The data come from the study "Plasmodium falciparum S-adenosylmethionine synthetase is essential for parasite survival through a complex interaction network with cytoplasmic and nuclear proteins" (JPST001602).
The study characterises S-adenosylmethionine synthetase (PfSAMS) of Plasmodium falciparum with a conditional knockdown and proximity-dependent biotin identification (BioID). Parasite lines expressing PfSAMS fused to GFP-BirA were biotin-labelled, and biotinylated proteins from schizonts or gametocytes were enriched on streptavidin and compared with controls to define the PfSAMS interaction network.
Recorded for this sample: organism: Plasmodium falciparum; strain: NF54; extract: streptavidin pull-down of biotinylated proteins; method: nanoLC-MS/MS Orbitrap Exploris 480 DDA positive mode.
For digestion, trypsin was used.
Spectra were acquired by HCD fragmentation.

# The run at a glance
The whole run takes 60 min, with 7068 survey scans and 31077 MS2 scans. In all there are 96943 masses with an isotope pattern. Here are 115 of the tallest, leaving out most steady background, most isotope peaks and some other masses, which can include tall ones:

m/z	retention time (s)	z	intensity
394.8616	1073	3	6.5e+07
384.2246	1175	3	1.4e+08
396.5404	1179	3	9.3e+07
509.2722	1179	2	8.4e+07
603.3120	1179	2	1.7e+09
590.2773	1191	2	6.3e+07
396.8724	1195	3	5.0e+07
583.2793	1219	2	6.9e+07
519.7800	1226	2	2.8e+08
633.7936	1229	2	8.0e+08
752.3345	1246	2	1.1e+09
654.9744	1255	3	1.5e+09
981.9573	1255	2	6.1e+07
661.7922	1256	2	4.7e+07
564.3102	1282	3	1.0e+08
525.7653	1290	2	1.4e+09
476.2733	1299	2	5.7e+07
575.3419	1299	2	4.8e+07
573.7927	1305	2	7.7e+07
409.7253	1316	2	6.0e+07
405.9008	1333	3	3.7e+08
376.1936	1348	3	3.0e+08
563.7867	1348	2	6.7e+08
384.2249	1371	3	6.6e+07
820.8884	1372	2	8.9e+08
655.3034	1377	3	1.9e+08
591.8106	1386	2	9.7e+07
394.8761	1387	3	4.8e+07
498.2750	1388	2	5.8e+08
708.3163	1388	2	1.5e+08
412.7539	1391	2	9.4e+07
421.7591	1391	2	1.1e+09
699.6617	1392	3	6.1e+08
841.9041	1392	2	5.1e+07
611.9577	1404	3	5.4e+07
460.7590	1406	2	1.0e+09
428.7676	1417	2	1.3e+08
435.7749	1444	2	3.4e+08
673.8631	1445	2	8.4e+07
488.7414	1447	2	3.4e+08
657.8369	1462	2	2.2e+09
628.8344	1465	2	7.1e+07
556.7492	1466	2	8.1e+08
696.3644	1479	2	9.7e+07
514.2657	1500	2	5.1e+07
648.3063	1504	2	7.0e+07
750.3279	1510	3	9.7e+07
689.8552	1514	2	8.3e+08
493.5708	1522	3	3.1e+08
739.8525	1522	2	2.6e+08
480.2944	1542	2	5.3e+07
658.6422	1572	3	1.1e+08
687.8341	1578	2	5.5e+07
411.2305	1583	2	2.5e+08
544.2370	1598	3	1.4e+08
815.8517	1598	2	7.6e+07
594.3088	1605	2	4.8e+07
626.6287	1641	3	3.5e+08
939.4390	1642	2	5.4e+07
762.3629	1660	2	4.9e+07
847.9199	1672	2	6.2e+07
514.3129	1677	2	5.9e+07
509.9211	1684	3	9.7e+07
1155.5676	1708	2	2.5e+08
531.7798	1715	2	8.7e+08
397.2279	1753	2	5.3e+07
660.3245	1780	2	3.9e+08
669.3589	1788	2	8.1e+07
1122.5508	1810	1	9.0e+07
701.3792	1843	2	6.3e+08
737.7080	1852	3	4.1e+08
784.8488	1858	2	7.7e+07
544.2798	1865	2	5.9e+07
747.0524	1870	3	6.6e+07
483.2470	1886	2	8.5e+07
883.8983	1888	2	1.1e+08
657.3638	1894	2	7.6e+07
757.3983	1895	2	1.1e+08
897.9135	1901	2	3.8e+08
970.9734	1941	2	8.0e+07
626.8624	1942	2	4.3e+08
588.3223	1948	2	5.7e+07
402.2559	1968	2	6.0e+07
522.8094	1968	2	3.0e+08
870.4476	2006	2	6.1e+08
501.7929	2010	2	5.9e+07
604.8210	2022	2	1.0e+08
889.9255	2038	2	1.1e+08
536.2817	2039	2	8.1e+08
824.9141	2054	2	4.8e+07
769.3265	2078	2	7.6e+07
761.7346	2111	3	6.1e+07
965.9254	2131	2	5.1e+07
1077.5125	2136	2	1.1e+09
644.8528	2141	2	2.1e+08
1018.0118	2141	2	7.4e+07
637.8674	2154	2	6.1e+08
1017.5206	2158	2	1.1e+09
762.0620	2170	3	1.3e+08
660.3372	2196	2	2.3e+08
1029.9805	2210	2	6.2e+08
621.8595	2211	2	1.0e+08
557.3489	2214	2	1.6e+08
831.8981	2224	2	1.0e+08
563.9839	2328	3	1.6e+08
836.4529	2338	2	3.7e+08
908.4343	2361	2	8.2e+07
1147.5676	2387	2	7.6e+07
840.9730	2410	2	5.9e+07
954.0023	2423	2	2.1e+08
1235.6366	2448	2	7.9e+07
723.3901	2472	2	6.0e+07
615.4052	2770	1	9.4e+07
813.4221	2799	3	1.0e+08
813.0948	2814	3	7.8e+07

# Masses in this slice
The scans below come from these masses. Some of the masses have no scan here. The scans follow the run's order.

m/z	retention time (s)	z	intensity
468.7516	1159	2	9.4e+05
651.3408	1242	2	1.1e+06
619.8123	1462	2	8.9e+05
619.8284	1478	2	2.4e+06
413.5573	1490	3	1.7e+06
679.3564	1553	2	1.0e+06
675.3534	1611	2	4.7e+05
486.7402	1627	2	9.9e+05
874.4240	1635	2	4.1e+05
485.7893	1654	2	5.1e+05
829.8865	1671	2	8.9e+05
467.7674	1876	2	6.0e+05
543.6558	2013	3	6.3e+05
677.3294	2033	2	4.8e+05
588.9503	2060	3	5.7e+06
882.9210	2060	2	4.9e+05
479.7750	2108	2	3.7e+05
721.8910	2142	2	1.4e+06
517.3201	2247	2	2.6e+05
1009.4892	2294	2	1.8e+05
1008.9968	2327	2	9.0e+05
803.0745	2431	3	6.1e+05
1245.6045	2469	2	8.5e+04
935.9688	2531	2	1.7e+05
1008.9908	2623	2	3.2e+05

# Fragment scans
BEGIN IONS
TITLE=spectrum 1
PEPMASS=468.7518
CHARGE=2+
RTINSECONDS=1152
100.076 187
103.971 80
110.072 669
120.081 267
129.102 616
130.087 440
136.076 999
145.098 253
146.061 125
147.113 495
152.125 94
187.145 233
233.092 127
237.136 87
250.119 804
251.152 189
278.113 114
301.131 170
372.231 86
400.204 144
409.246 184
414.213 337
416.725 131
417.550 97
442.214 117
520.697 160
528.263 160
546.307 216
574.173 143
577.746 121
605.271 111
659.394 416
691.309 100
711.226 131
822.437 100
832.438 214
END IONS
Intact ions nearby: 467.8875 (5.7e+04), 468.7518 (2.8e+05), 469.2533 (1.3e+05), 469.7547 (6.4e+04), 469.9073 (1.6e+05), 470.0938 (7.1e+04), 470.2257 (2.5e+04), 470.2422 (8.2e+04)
Peak identities: 147.113 (y(1)), 409.246 (y(3)), 546.307 (y(4)), 659.394 (y(5)), 822.437 (y(6)), 278.113 (b(2)), 528.263 (b(4)), 691.309 (b(5)), 129.102 (y(1)-18), 130.087 (y(1)-17), 250.119 (a(2)), 251.152 (internal LH), 301.131 (internal HY), 414.213 (internal YLH), 110.072 (H immonium), 136.076 (Y immonium)
Sequences that fit:
1) NYLHYVK | firm, 99%

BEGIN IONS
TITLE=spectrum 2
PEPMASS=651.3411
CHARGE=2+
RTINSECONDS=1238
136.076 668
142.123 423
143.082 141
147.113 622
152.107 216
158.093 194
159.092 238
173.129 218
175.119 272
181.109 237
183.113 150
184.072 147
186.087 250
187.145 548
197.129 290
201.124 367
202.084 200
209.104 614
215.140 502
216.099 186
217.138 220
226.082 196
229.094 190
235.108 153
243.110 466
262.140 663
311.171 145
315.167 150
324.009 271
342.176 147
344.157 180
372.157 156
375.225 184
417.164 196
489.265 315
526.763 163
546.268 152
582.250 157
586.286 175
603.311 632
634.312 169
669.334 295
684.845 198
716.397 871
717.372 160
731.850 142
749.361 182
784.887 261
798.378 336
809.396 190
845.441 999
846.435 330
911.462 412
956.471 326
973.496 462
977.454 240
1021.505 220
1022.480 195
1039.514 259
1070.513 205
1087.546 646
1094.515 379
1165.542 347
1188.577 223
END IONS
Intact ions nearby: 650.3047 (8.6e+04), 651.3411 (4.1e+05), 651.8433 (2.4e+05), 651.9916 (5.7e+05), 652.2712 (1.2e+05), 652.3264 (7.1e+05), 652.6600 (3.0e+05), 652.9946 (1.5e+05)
Peak identities: 147.113 (y(1)), 262.140 (y(2)), 375.225 (y(3)), 489.265 (y(4)), 603.311 (y(5)), 716.397 (y(6)), 845.441 (y(7)), 973.496 (y(8)), 1087.546 (y(9)), 1188.577 (y(10)), 215.140 (b(2)), 586.286 (b(5)), 956.471 (y(8)-17), 1070.513 (y(9)-17), 197.129 (b(2)-18), 311.171 (b(3)-18), 187.145 (a(2)), 216.099 (internal TN), 229.094 (internal NN), 243.110 (internal NQ), 342.176 (internal LNN), 344.157 (internal TNQ)
Sequences that fit:
1) LTNQELNNIDK | firm, 99%
Looks chimeric with: LSNAAETDIQLEHEQQK, charge 3, m/z 651.99; its peaks: 201.124 (b(2)), 315.167 (b(3)), 669.334 (y(5)), 798.378 (y(6)), 911.462 (y(7)), 1039.514 (y(8))

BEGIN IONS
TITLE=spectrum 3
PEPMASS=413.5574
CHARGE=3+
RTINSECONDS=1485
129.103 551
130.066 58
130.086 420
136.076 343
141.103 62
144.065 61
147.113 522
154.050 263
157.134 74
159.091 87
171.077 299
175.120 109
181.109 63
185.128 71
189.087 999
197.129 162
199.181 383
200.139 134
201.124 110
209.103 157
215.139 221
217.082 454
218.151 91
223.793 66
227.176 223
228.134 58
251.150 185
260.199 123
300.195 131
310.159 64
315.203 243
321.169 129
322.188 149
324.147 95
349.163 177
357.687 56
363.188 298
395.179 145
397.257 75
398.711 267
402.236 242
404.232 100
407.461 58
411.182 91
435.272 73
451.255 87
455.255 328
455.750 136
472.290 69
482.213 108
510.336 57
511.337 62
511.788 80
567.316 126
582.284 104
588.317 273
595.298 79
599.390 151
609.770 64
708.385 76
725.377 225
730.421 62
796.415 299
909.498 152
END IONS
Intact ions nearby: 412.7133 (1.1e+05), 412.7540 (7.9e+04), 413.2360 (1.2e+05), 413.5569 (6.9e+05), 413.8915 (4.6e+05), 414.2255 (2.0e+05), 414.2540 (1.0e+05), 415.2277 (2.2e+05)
Peak identities: 147.113 (y(1)), 218.151 (y(2)), 315.203 (y(3)), 402.236 (y(4)), 588.317 (y(5)), 725.377 (y(6)), 363.188 (y(6)^2), 796.415 (y(7)), 398.711 (y(7)^2), 909.498 (y(8)), 455.255 (y(8)^2), 511.788 (y(9)^2), 217.082 (b(2)), 129.103 (y(1)-18), 130.086 (y(1)-17), 200.139 (y(2)-18), 201.124 (y(2)-17), 567.316 (y(10)-18^2), 189.087 (a(2)), 157.134 (internal LA-28), 181.109 (internal AH-28), 185.128 (internal LA), 199.181 (internal IL-28), 209.103 (internal AH), 227.176 (internal IL), 322.188 (internal LAH), 324.147 (internal HW), 411.182 (internal HWS), 435.272 (internal ILAH), 482.213 (internal AHWS), 159.091 (W immonium)
Sequences that fit:
1) SEILAHWSPAK | firm, 99%

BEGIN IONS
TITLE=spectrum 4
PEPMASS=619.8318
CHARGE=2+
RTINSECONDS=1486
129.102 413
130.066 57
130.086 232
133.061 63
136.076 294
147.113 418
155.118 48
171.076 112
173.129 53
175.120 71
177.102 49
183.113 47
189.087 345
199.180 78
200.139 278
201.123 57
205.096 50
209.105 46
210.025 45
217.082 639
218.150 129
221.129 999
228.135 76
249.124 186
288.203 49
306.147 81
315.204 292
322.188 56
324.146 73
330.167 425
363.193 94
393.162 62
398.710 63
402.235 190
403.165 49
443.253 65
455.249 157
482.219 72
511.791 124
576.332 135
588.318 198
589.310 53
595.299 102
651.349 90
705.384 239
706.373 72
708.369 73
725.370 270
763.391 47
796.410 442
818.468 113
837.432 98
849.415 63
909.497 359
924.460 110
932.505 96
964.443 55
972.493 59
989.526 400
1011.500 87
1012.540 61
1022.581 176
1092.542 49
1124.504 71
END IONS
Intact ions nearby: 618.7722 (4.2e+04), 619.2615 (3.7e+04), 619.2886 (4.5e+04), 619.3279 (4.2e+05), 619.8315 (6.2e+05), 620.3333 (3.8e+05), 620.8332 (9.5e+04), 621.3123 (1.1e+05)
The same neutral mass as scan 3, at another charge and at about the same time. Recurring here: that scan's y(5), y(6), y(6)^2, y(7), y(7)^2, y(8), y(8)^2 and y(9)^2.
Peak identities: 147.113 (y(1)), 218.150 (y(2)), 315.204 (y(3)), 402.235 (y(4)), 588.318 (y(5)), 725.370 (y(6)), 363.193 (y(6)^2), 796.410 (y(7)), 398.710 (y(7)^2), 909.497 (y(8)), 455.249 (y(8)^2), 1022.581 (y(9)), 511.791 (y(9)^2), 217.082 (b(2)), 330.167 (b(3)), 443.253 (b(4)), 651.349 (b(6)), 837.432 (b(7)), 924.460 (b(8)), 1092.542 (b(10)), 129.102 (y(1)-18), 130.086 (y(1)-17), 200.139 (y(2)-18), 201.123 (y(2)-17), 189.087 (a(2)), 209.105 (internal AH), 322.188 (internal LAH), 324.146 (internal HW), 482.219 (internal AHWS)
Sequences that fit:
1) SEILAHWSPAK | firm, 99%

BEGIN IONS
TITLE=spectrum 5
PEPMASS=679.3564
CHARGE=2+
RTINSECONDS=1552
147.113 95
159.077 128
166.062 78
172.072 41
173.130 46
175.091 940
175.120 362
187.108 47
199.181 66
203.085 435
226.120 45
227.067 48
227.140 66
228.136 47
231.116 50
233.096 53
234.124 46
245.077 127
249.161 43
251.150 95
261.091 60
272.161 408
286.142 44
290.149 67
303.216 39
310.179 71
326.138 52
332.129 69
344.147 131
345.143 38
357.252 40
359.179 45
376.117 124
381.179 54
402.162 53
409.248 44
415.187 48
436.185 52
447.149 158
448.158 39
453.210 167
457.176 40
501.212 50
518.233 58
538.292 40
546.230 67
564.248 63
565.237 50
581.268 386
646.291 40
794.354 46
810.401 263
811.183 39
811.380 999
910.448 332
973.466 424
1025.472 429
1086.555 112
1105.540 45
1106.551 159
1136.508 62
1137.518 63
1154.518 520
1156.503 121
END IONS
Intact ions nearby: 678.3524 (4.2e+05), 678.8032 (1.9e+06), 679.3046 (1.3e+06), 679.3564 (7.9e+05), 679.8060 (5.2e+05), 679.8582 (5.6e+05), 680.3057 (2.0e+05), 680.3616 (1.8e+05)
Peak identities: 147.113 (y(1)), 310.179 (y(2)), 409.248 (y(3)), 538.292 (y(4)), 810.401 (y(7)), 973.466 (y(8)), 1086.555 (y(9)), 159.077 (b(2)), 272.161 (b(3))
Sequences that fit:
1) TGLIYGSQEVYK | firm, 99%
Looks chimeric with: AMEDVMVQYDR, charge 2, m/z 678.80; its peaks: 175.120 (y(1)), 203.085 (b(2)), 290.149 (y(2)), 332.129 (b(3)), 453.210 (y(3)), 581.268 (y(4)), 811.380 (y(6)), 910.448 (y(7)), 1025.472 (y(8)), 1154.518 (y(9))

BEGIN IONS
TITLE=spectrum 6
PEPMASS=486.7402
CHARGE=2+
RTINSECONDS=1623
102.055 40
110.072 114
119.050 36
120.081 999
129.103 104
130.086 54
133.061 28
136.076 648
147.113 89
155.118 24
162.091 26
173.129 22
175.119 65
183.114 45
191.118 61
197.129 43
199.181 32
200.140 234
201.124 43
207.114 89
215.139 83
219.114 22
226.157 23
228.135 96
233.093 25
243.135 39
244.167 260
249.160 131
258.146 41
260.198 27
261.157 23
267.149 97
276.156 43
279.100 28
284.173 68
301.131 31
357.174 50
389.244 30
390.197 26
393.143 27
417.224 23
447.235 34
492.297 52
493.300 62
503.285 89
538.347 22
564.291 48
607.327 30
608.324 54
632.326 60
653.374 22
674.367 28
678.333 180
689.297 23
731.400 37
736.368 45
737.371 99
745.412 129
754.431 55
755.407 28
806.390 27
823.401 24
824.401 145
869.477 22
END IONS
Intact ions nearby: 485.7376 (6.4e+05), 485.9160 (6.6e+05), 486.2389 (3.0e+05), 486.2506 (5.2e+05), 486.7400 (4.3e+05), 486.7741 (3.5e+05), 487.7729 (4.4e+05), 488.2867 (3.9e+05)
Peak identities: 175.119 (y(1)), 417.224 (y(3)), 564.291 (y(4)), 678.333 (y(5)), 267.149 (a(2)), 120.081 (F immonium)
Sequences that fit:
1) FFNFQNR | good, 95%

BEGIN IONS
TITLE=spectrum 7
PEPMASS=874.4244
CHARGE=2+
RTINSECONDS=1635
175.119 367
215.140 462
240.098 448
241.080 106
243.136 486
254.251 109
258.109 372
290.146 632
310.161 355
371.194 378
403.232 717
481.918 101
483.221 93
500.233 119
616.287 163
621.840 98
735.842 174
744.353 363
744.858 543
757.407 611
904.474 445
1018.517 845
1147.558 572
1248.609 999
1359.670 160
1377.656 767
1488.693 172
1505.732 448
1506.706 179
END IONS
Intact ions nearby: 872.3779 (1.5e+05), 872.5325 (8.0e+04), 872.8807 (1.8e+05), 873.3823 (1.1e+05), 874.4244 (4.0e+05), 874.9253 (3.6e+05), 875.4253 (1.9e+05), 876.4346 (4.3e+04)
Peak identities: 175.119 (y(1)), 290.146 (y(2)), 403.232 (y(3)), 757.407 (y(4)), 904.474 (y(5)), 1018.517 (y(6)), 1147.558 (y(7)), 1248.609 (y(8)), 1377.656 (y(9)), 1505.732 (y(10)), 243.136 (b(2)), 371.194 (b(3)), 500.233 (b(4)), 616.287 (y(8)-17^2), 1488.693 (y(10)-17), 744.353 (y(10)-18^2), 215.140 (a(2)), 240.098 (internal EQ-18), 258.109 (internal EQ), 744.858 (y(10)-18^2 isotope)
Sequences that fit:
1) IEQETENFK[Biotin]IDR | good, 90%

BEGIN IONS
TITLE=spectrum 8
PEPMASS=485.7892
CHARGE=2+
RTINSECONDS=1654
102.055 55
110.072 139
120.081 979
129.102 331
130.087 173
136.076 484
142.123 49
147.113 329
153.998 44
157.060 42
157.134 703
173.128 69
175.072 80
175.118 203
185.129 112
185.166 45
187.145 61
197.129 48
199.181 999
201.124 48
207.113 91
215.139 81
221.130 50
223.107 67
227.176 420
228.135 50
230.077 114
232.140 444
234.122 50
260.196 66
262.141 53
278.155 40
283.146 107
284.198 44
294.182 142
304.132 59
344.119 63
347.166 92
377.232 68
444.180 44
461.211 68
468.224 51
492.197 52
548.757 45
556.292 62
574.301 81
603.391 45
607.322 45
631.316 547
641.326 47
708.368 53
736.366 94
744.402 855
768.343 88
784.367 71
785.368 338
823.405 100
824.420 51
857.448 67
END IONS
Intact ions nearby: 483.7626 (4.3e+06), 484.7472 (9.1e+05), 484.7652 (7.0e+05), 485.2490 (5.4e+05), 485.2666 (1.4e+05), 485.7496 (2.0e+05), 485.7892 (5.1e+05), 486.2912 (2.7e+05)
Peak identities: 175.118 (y(1)), 232.140 (y(2)), 347.166 (y(3)), 461.211 (y(4)), 574.301 (y(5)), 631.316 (y(6)), 744.402 (y(7)), 227.176 (b(2)), 444.180 (y(4)-17), 556.292 (y(5)-18), 199.181 (a(2)), 284.198 (internal IIG)
Sequences that fit:
1) IIIGLNDGR | firm, 99%

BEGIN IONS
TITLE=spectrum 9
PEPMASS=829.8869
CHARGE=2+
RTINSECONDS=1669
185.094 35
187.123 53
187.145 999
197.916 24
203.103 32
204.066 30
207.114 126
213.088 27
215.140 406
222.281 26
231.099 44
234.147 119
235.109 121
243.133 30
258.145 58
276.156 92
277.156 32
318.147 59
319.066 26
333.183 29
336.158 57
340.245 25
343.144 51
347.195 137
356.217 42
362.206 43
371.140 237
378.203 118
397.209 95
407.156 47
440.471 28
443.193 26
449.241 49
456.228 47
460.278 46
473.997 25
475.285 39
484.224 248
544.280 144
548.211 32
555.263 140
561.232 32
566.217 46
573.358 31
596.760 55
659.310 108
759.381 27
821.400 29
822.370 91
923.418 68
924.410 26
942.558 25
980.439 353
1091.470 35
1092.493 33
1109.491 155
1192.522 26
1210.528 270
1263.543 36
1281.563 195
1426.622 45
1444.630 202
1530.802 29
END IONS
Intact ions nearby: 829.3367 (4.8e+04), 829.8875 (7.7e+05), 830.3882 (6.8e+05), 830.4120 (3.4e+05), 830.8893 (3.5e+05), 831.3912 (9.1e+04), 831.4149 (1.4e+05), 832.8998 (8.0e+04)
Peak identities: 234.147 (y(2)), 397.209 (y(3)), 544.280 (y(4)), 659.310 (y(5)), 822.370 (y(6)), 923.418 (y(7)), 980.439 (y(8)), 1109.491 (y(9)), 1210.528 (y(10)), 1281.563 (y(11)), 1444.630 (y(12)), 215.140 (b(2)), 378.203 (b(3)), 449.241 (b(4)), 1091.470 (y(9)-18), 1192.522 (y(10)-18), 596.760 (y(10)-18^2), 1263.543 (y(11)-18), 1426.622 (y(12)-18), 187.145 (a(2)), 203.103 (internal TE-28), 207.114 (internal YA-28), 213.088 (internal TE-18), 231.099 (internal TE), 235.109 (internal YA), 277.156 (internal IY), 318.147 (internal YAT-18), 336.158 (internal YAT)
Sequences that fit:
1) TIYATEGTYDFYSK | firm, 99%

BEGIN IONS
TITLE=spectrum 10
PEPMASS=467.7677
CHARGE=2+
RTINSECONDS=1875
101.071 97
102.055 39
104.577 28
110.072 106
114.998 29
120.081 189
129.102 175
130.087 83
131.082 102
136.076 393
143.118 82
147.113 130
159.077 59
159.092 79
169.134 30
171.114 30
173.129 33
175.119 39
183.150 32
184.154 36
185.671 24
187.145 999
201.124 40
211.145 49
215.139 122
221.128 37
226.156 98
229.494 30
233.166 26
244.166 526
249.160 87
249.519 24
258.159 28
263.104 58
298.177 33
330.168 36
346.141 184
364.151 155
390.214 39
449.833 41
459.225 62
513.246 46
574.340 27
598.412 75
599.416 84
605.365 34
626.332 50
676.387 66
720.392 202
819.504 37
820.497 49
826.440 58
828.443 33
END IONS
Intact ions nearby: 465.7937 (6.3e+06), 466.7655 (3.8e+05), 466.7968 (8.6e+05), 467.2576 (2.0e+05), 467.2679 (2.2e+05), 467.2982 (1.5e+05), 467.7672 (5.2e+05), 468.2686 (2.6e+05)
Peak identities: 147.113 (y(1)), 244.166 (y(2)), 605.365 (y(5)), 720.392 (y(6)), 215.139 (b(2)), 330.168 (b(3)), 129.102 (y(1)-18), 130.087 (y(1)-17), 226.156 (y(2)-18), 459.225 (b(4)-18), 187.145 (a(2)), 183.150 (internal IP-28), 211.145 (internal IP), 263.104 (internal DF), 346.141 (internal DFT-18), 364.151 (internal DFT), 120.081 (F immonium)
Sequences that fit:
1) TLDFTIPK | good, 90%

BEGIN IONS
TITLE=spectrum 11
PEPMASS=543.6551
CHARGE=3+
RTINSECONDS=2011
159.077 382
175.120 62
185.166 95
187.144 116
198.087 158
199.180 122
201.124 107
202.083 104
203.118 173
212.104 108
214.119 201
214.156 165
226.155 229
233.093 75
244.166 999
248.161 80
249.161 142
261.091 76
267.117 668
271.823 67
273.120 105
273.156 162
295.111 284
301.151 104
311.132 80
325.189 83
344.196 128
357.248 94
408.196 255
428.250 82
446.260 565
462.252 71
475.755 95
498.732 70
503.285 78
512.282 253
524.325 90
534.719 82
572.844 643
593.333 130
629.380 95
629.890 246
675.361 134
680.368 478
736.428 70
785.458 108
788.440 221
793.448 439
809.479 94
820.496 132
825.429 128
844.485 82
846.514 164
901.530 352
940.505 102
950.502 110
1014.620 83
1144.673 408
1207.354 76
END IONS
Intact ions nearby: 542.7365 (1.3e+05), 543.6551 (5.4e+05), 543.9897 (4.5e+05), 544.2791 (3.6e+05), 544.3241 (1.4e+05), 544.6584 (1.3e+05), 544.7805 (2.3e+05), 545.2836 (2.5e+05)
Peak identities: 244.166 (y(2)), 357.248 (y(3)), 820.496 (y(7)), 524.325 (y(9)^2), 1144.673 (y(10)), 572.844 (y(10)^2), 629.380 (y(11)^2), 159.077 (b(2)), 273.120 (b(4)), 226.155 (y(2)-18), 198.087 (b(3)-18), 202.083 (internal SGG), 214.119 (internal GGV), 301.151 (internal SGGV)
Sequences that fit:
1) ASGGVLPNIHNVLLPK | firm, 99%

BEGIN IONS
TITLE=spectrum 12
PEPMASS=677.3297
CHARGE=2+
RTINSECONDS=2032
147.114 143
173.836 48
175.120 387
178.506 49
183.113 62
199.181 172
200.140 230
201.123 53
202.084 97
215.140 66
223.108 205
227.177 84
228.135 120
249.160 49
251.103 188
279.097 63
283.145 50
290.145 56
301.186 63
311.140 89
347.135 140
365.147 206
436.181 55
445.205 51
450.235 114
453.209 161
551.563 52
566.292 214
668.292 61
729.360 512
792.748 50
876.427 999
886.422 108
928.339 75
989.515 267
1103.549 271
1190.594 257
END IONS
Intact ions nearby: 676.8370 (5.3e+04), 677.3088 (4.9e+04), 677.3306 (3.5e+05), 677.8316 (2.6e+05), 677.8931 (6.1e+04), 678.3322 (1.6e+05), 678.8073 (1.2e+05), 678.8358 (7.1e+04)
Peak identities: 175.120 (y(1)), 290.145 (y(2)), 453.209 (y(3)), 566.292 (y(4)), 729.360 (y(5)), 876.427 (y(6)), 989.515 (y(7)), 1103.549 (y(8)), 1190.594 (y(9)), 251.103 (b(2)), 365.147 (b(3)), 436.181 (y(3)-17), 347.135 (b(3)-18), 223.108 (a(2)), 200.140 (internal NI-28), 202.084 (internal SN), 228.135 (internal NI), 279.097 (internal YD), 283.145 (internal FY-28), 311.140 (internal FY)
Sequences that fit:
1) YSNIFYLYDR | firm, 99%

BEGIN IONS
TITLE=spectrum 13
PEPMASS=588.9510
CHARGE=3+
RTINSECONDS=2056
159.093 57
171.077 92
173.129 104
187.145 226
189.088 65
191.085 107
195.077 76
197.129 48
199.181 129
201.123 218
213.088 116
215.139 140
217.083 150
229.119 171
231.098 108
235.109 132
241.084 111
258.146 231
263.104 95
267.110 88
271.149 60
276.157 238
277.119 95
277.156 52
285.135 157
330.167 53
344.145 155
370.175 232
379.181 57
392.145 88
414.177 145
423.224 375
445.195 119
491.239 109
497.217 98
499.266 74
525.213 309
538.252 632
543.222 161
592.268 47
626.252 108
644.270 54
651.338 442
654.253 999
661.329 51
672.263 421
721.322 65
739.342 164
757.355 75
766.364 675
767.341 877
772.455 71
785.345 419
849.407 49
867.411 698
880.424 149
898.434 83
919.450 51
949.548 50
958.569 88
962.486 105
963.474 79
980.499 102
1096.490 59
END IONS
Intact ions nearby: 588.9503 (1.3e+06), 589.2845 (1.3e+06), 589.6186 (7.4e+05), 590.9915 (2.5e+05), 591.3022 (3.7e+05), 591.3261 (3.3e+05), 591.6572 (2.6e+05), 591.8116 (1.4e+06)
Peak identities: 276.157 (y(2)), 423.224 (y(3)), 538.252 (y(4)), 651.338 (y(5)), 766.364 (y(6)), 867.411 (y(7)), 980.499 (y(8)), 543.222 (b(4)), 672.263 (b(5)), 785.345 (b(6)), 898.434 (b(7)), 258.146 (y(2)-18), 849.407 (y(7)-18), 962.486 (y(8)-18), 963.474 (y(8)-17), 241.084 (b(2)-18), 525.213 (b(4)-18), 654.253 (b(5)-18), 767.341 (b(6)-18), 880.424 (b(7)-18), 491.239 (b(8)-18^2), 1096.490 (b(9)-18), 231.098 (a(2)), 644.270 (a(5)), 757.355 (a(6)), 187.145 (internal LT-28), 189.088 (internal TD-28), 197.129 (internal LT-18), 201.123 (internal DI-28), 215.139 (internal LT), 217.083 (internal TD), 229.119 (internal DI), 235.109 (internal DF-28), 263.104 (internal DF), 267.110 (internal HE), 277.119 (internal EF), 285.135 (internal FH), 330.167 (internal LTD), 344.145 (internal DID), 392.145 (internal DFE), 414.177 (internal EFH), 445.195 (internal TDID)
Sequences that fit:
1) EEFHEILTDIDFEK | firm, 99%

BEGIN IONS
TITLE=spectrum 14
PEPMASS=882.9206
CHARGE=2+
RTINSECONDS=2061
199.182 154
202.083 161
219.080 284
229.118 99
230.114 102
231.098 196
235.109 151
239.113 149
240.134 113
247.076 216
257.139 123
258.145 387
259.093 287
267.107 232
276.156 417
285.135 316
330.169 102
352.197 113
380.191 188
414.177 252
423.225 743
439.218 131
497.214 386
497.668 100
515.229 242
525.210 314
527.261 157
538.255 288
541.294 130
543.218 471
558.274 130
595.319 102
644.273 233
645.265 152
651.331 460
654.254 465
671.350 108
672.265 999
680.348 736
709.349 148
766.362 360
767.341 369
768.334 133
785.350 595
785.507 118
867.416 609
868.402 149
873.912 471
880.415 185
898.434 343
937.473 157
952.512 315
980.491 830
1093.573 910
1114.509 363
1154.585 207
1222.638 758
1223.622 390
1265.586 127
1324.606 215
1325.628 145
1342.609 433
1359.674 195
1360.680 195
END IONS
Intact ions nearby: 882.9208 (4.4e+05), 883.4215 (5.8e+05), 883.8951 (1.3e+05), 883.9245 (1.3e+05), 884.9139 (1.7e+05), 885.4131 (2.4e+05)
Same neutral mass as scan 13, in a different charge state and at about the same time. Shared peaks include that scan's b(7), y(2), y(3), y(4), y(5), y(6), y(7) and y(8).
Peak identities: 276.156 (y(2)), 423.225 (y(3)), 538.255 (y(4)), 651.331 (y(5)), 766.362 (y(6)), 867.416 (y(7)), 980.491 (y(8)), 1093.573 (y(9)), 1222.638 (y(10)), 1359.674 (y(11)), 680.348 (y(11)^2), 259.093 (b(2)), 543.218 (b(4)), 672.265 (b(5)), 785.350 (b(6)), 898.434 (b(7)), 1114.509 (b(9)), 1342.609 (b(11)), 258.145 (y(2)-18), 671.350 (y(11)-18^2), 525.210 (b(4)-18), 654.254 (b(5)-18), 767.341 (b(6)-18), 880.415 (b(7)-18), 1324.606 (b(11)-18), 231.098 (a(2)), 515.229 (a(4)), 644.273 (a(5)), 873.912 (p-18^2), 229.118 (internal DI), 239.113 (internal HE-28), 257.139 (internal FH-28), 267.107 (internal HE), 285.135 (internal FH), 330.169 (internal LTD), 380.191 (internal HEI), 414.177 (internal EFH), 527.261 (internal FHEI), 1360.680 (y(11) isotope)
Sequences that fit:
1) EEFHEILTDIDFEK | firm, 99%

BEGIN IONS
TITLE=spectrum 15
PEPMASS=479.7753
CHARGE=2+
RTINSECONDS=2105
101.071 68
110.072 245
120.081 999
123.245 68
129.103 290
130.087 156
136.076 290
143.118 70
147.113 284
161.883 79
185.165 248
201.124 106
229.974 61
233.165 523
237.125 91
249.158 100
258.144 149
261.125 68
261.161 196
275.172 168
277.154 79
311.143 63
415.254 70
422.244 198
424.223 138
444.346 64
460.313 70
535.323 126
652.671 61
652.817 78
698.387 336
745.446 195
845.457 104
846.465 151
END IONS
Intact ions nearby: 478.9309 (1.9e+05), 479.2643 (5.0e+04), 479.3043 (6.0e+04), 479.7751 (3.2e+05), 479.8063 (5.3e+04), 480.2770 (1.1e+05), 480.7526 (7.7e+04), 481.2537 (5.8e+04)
Peak identities: 147.113 (y(1)), 275.172 (y(2)), 422.244 (y(3)), 535.323 (y(4)), 698.387 (y(5)), 845.457 (y(6)), 261.161 (b(2)), 424.223 (b(3)), 129.103 (y(1)-18), 130.087 (y(1)-17), 258.144 (y(2)-17), 233.165 (a(2)), 249.158 (internal YL-28), 277.154 (internal YL), 101.071 (Q immonium), 120.081 (F immonium), 136.076 (Y immonium)
Sequences that fit:
1) LFYLFQK | firm, 99%

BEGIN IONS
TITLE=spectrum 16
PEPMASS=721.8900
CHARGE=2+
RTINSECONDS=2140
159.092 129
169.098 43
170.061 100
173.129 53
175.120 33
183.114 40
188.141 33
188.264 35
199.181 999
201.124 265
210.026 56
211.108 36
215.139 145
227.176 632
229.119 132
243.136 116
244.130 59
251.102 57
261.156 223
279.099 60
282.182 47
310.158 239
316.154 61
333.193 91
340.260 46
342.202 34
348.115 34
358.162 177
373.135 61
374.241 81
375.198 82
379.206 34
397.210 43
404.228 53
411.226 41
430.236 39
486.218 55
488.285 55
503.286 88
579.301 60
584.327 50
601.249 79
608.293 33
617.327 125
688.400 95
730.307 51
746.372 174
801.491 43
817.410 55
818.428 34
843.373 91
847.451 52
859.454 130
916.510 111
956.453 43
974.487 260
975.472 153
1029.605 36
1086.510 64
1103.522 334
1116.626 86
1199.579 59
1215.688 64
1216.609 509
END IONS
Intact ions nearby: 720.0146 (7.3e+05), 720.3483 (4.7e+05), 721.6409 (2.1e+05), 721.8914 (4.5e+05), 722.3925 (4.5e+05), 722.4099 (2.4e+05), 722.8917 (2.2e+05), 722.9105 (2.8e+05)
Peak identities: 261.156 (y(2)), 374.241 (y(3)), 503.286 (y(4)), 617.327 (y(5)), 746.372 (y(6)), 859.454 (y(7)), 974.487 (y(8)), 1103.522 (y(9)), 1216.609 (y(10)), 227.176 (b(2)), 340.260 (b(3)), 584.327 (b(5)), 244.130 (y(2)-17), 1199.579 (y(10)-17), 199.181 (a(2)), 215.139 (internal LE-28), 243.136 (internal LE), 358.162 (internal LED), 373.135 (internal ENE), 486.218 (internal IENE)
Sequences that fit:
1) LILEDIENEINK | firm, 99%
Looks chimeric with: EVVSLDLSIINNK, charge 2, m/z 722.41; its peaks: 229.119 (b(2)), 375.198 (y(3)), 488.285 (y(4)), 688.400 (y(6)), 801.491 (y(7)), 916.510 (y(8)), 1116.626 (y(10))

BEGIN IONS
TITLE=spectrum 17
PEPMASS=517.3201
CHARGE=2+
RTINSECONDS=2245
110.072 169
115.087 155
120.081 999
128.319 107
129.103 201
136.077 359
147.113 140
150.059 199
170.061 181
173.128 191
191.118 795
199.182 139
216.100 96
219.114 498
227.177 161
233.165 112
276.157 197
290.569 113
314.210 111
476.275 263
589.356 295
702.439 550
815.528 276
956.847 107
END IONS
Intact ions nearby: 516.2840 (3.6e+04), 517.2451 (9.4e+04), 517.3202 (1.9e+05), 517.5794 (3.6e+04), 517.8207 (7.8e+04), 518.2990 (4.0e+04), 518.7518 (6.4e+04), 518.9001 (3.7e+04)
Peak identities: 147.113 (y(1)), 276.157 (y(2)), 476.275 (y(4)), 589.356 (y(5)), 702.439 (y(6)), 815.528 (y(7)), 219.114 (b(2)), 129.103 (y(1)-18), 191.118 (a(2)), 199.182 (internal IL-28), 227.177 (internal IL), 314.210 (internal LLS), 120.081 (F immonium)
Sequences that fit:
1) AFILLSIEK | firm, 99%

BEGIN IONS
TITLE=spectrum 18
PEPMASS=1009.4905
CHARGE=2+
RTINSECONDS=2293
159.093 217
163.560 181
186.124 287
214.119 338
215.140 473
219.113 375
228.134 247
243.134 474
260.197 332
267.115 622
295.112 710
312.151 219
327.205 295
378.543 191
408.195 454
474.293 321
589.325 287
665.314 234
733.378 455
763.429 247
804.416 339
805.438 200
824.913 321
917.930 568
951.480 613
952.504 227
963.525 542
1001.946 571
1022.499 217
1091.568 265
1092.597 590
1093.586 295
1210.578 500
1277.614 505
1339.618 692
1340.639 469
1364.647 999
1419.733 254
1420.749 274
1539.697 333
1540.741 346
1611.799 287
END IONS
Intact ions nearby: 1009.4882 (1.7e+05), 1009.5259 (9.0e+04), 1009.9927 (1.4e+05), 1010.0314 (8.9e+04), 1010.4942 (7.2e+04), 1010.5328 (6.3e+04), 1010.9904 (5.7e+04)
Peak identities: 260.197 (y(2)), 474.293 (y(4)), 589.325 (y(5)), 733.378 (y(7)), 804.416 (y(8)), 951.480 (y(9)), 1210.578 (y(12)), 1339.618 (y(13)), 295.112 (b(2)), 408.195 (b(3)), 267.115 (a(2))
Sequences that fit:
1) YMIATVEGMAFAGSN[Deamidated]DVLK | firm, 98%

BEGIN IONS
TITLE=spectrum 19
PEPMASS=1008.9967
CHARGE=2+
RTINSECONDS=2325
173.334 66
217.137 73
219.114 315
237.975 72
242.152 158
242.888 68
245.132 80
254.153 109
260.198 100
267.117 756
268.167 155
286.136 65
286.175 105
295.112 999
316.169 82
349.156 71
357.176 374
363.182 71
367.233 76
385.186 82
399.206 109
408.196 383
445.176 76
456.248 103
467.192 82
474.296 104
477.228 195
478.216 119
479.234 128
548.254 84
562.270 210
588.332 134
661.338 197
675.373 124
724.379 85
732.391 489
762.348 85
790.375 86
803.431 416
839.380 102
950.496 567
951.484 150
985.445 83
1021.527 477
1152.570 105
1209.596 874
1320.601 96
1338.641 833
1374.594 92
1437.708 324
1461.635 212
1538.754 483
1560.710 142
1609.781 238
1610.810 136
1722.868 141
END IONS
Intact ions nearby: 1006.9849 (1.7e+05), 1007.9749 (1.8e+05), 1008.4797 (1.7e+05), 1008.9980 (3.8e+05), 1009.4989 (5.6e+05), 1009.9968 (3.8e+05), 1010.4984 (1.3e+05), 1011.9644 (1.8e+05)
Against scan 18, this peptide measures about 0.99 Da lighter. Recurring here: that scan's b(2), b(3), y(2) and y(4). Moved by the same mass: scan 18's y(5) to 588.332, y(7) to 732.391, y(8) to 803.431, y(9) to 950.496, y(12) to 1209.596.
Peak identities: 260.198 (y(2)), 474.296 (y(4)), 588.332 (y(5)), 675.373 (y(6)), 732.391 (y(7)), 803.431 (y(8)), 950.496 (y(9)), 1021.527 (y(10)), 1152.570 (y(11)), 1209.596 (y(12)), 1338.641 (y(13)), 1437.708 (y(14)), 1538.754 (y(15)), 1609.781 (y(16)), 1722.868 (y(17)), 295.112 (b(2)), 408.196 (b(3)), 479.234 (b(4)), 562.270 (b(5)-18), 661.338 (b(6)-18), 790.375 (b(7)-18), 267.117 (a(2)), 217.137 (internal MI-28), 219.114 (internal AF), 245.132 (internal MI), 268.167 (internal IAT-18), 286.175 (internal IAT), 316.169 (internal MIA)
Sequences that fit:
1) YMIATVEGMAFAGSNDVLK | firm, 99%

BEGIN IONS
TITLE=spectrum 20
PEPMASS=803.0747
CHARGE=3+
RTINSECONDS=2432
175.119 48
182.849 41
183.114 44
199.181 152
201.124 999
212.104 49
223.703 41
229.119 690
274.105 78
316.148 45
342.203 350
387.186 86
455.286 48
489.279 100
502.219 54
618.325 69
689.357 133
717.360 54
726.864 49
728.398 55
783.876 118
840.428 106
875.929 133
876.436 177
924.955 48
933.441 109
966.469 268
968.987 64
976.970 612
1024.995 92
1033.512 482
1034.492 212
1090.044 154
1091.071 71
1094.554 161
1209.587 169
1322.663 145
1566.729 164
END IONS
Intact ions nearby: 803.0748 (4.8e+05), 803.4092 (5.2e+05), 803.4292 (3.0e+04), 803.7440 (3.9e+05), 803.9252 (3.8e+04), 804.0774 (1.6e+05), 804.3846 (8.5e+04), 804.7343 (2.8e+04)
Peak identities: 175.119 (y(1)), 489.279 (y(4)), 618.325 (y(5)), 689.357 (y(6)), 966.469 (y(8)), 1094.554 (y(9)), 1209.587 (y(10)), 1322.663 (y(11)), 1566.729 (y(13)), 783.876 (y(13)^2), 840.428 (y(14)^2), 875.929 (y(15)^2), 933.441 (y(16)^2), 976.970 (y(17)^2), 1033.512 (y(18)^2), 1090.044 (y(19)^2), 229.119 (b(2)), 342.203 (b(3)), 455.286 (b(4)), 717.360 (y(12)-18^2), 1024.995 (y(18)-17^2), 201.124 (a(2)), 274.105 (internal SDA), 316.148 (internal LSD), 387.186 (internal LSDA), 876.436 (y(15)^2 isotope)
Sequences that fit:
1) DIILSDALDELDKYNAETVNR | firm, 99%

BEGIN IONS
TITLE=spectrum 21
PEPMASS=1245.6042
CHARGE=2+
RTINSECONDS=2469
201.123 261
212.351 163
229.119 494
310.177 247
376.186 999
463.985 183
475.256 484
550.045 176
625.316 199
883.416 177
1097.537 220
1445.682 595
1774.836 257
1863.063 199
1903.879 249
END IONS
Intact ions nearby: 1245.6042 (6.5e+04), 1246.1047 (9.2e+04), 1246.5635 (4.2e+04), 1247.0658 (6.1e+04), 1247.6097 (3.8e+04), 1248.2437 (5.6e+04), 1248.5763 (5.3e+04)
Peak identities: 310.177 (y(2)), 625.316 (y(5)), 1097.537 (y(9)), 1445.682 (y(12)), 229.119 (b(2)), 376.186 (b(3)), 475.256 (b(4)), 201.123 (a(2))
Sequences that fit:
1) DIFVIDENVNSFTLEESVEYK | good, 90%

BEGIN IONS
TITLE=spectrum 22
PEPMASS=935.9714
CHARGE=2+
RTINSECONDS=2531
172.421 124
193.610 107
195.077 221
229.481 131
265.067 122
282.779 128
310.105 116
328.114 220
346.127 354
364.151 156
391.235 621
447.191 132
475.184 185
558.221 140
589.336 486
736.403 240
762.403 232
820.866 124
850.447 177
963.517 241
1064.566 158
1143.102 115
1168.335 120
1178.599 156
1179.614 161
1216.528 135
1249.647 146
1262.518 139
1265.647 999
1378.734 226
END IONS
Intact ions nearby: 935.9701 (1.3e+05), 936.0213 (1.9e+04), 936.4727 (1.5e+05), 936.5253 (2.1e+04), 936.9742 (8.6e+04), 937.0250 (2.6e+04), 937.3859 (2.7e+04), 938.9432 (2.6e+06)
Peak identities: 391.235 (y(3)), 589.336 (y(5)), 736.403 (y(6)), 850.447 (y(7)), 963.517 (y(8)), 1064.566 (y(9)), 1178.599 (y(10)), 1265.647 (y(11)), 1378.734 (y(12)), 346.127 (b(3)), 328.114 (b(3)-18), 475.184 (b(4)-18), 364.151 (internal TDF)
Sequences that fit:
1) ETDFLSNTLNFPTPFK | firm, 99%

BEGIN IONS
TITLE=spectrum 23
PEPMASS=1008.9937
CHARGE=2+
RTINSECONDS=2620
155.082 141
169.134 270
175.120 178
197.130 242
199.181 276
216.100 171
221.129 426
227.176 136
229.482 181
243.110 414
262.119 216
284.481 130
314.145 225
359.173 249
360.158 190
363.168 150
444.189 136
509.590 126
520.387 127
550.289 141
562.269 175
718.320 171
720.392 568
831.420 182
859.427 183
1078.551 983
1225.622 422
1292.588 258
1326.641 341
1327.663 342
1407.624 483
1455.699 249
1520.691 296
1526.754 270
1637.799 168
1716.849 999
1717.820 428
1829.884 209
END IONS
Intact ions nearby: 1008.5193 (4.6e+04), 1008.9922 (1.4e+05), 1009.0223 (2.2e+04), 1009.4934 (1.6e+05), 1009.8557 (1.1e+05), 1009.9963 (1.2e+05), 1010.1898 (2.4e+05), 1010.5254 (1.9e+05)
Peak identities: no ion series assigned
Sequences that fit: no confident match

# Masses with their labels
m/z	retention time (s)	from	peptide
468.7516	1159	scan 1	NYLHYVK
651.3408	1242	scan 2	LTNQELNNIDK
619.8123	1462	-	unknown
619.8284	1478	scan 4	SEILAHWSPAK
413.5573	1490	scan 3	SEILAHWSPAK
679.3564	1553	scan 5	TGLIYGSQEVYK
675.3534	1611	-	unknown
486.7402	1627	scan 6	FFNFQNR
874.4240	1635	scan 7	IEQETENFK[Biotin]IDR
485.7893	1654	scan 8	IIIGLNDGR
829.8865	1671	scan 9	TIYATEGTYDFYSK
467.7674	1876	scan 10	TLDFTIPK
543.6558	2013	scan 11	ASGGVLPNIHNVLLPK
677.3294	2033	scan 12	YSNIFYLYDR
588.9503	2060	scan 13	EEFHEILTDIDFEK
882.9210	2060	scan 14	EEFHEILTDIDFEK
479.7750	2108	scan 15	LFYLFQK
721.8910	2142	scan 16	LILEDIENEINK
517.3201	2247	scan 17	AFILLSIEK
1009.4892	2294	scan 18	YMIATVEGMAFAGSN[Deamidated]DVLK
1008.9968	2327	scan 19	YMIATVEGMAFAGSNDVLK
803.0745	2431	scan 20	DIILSDALDELDKYNAETVNR
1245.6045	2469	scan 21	DIFVIDENVNSFTLEESVEYK
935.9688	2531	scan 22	ETDFLSNTLNFPTPFK
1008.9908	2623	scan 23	unknown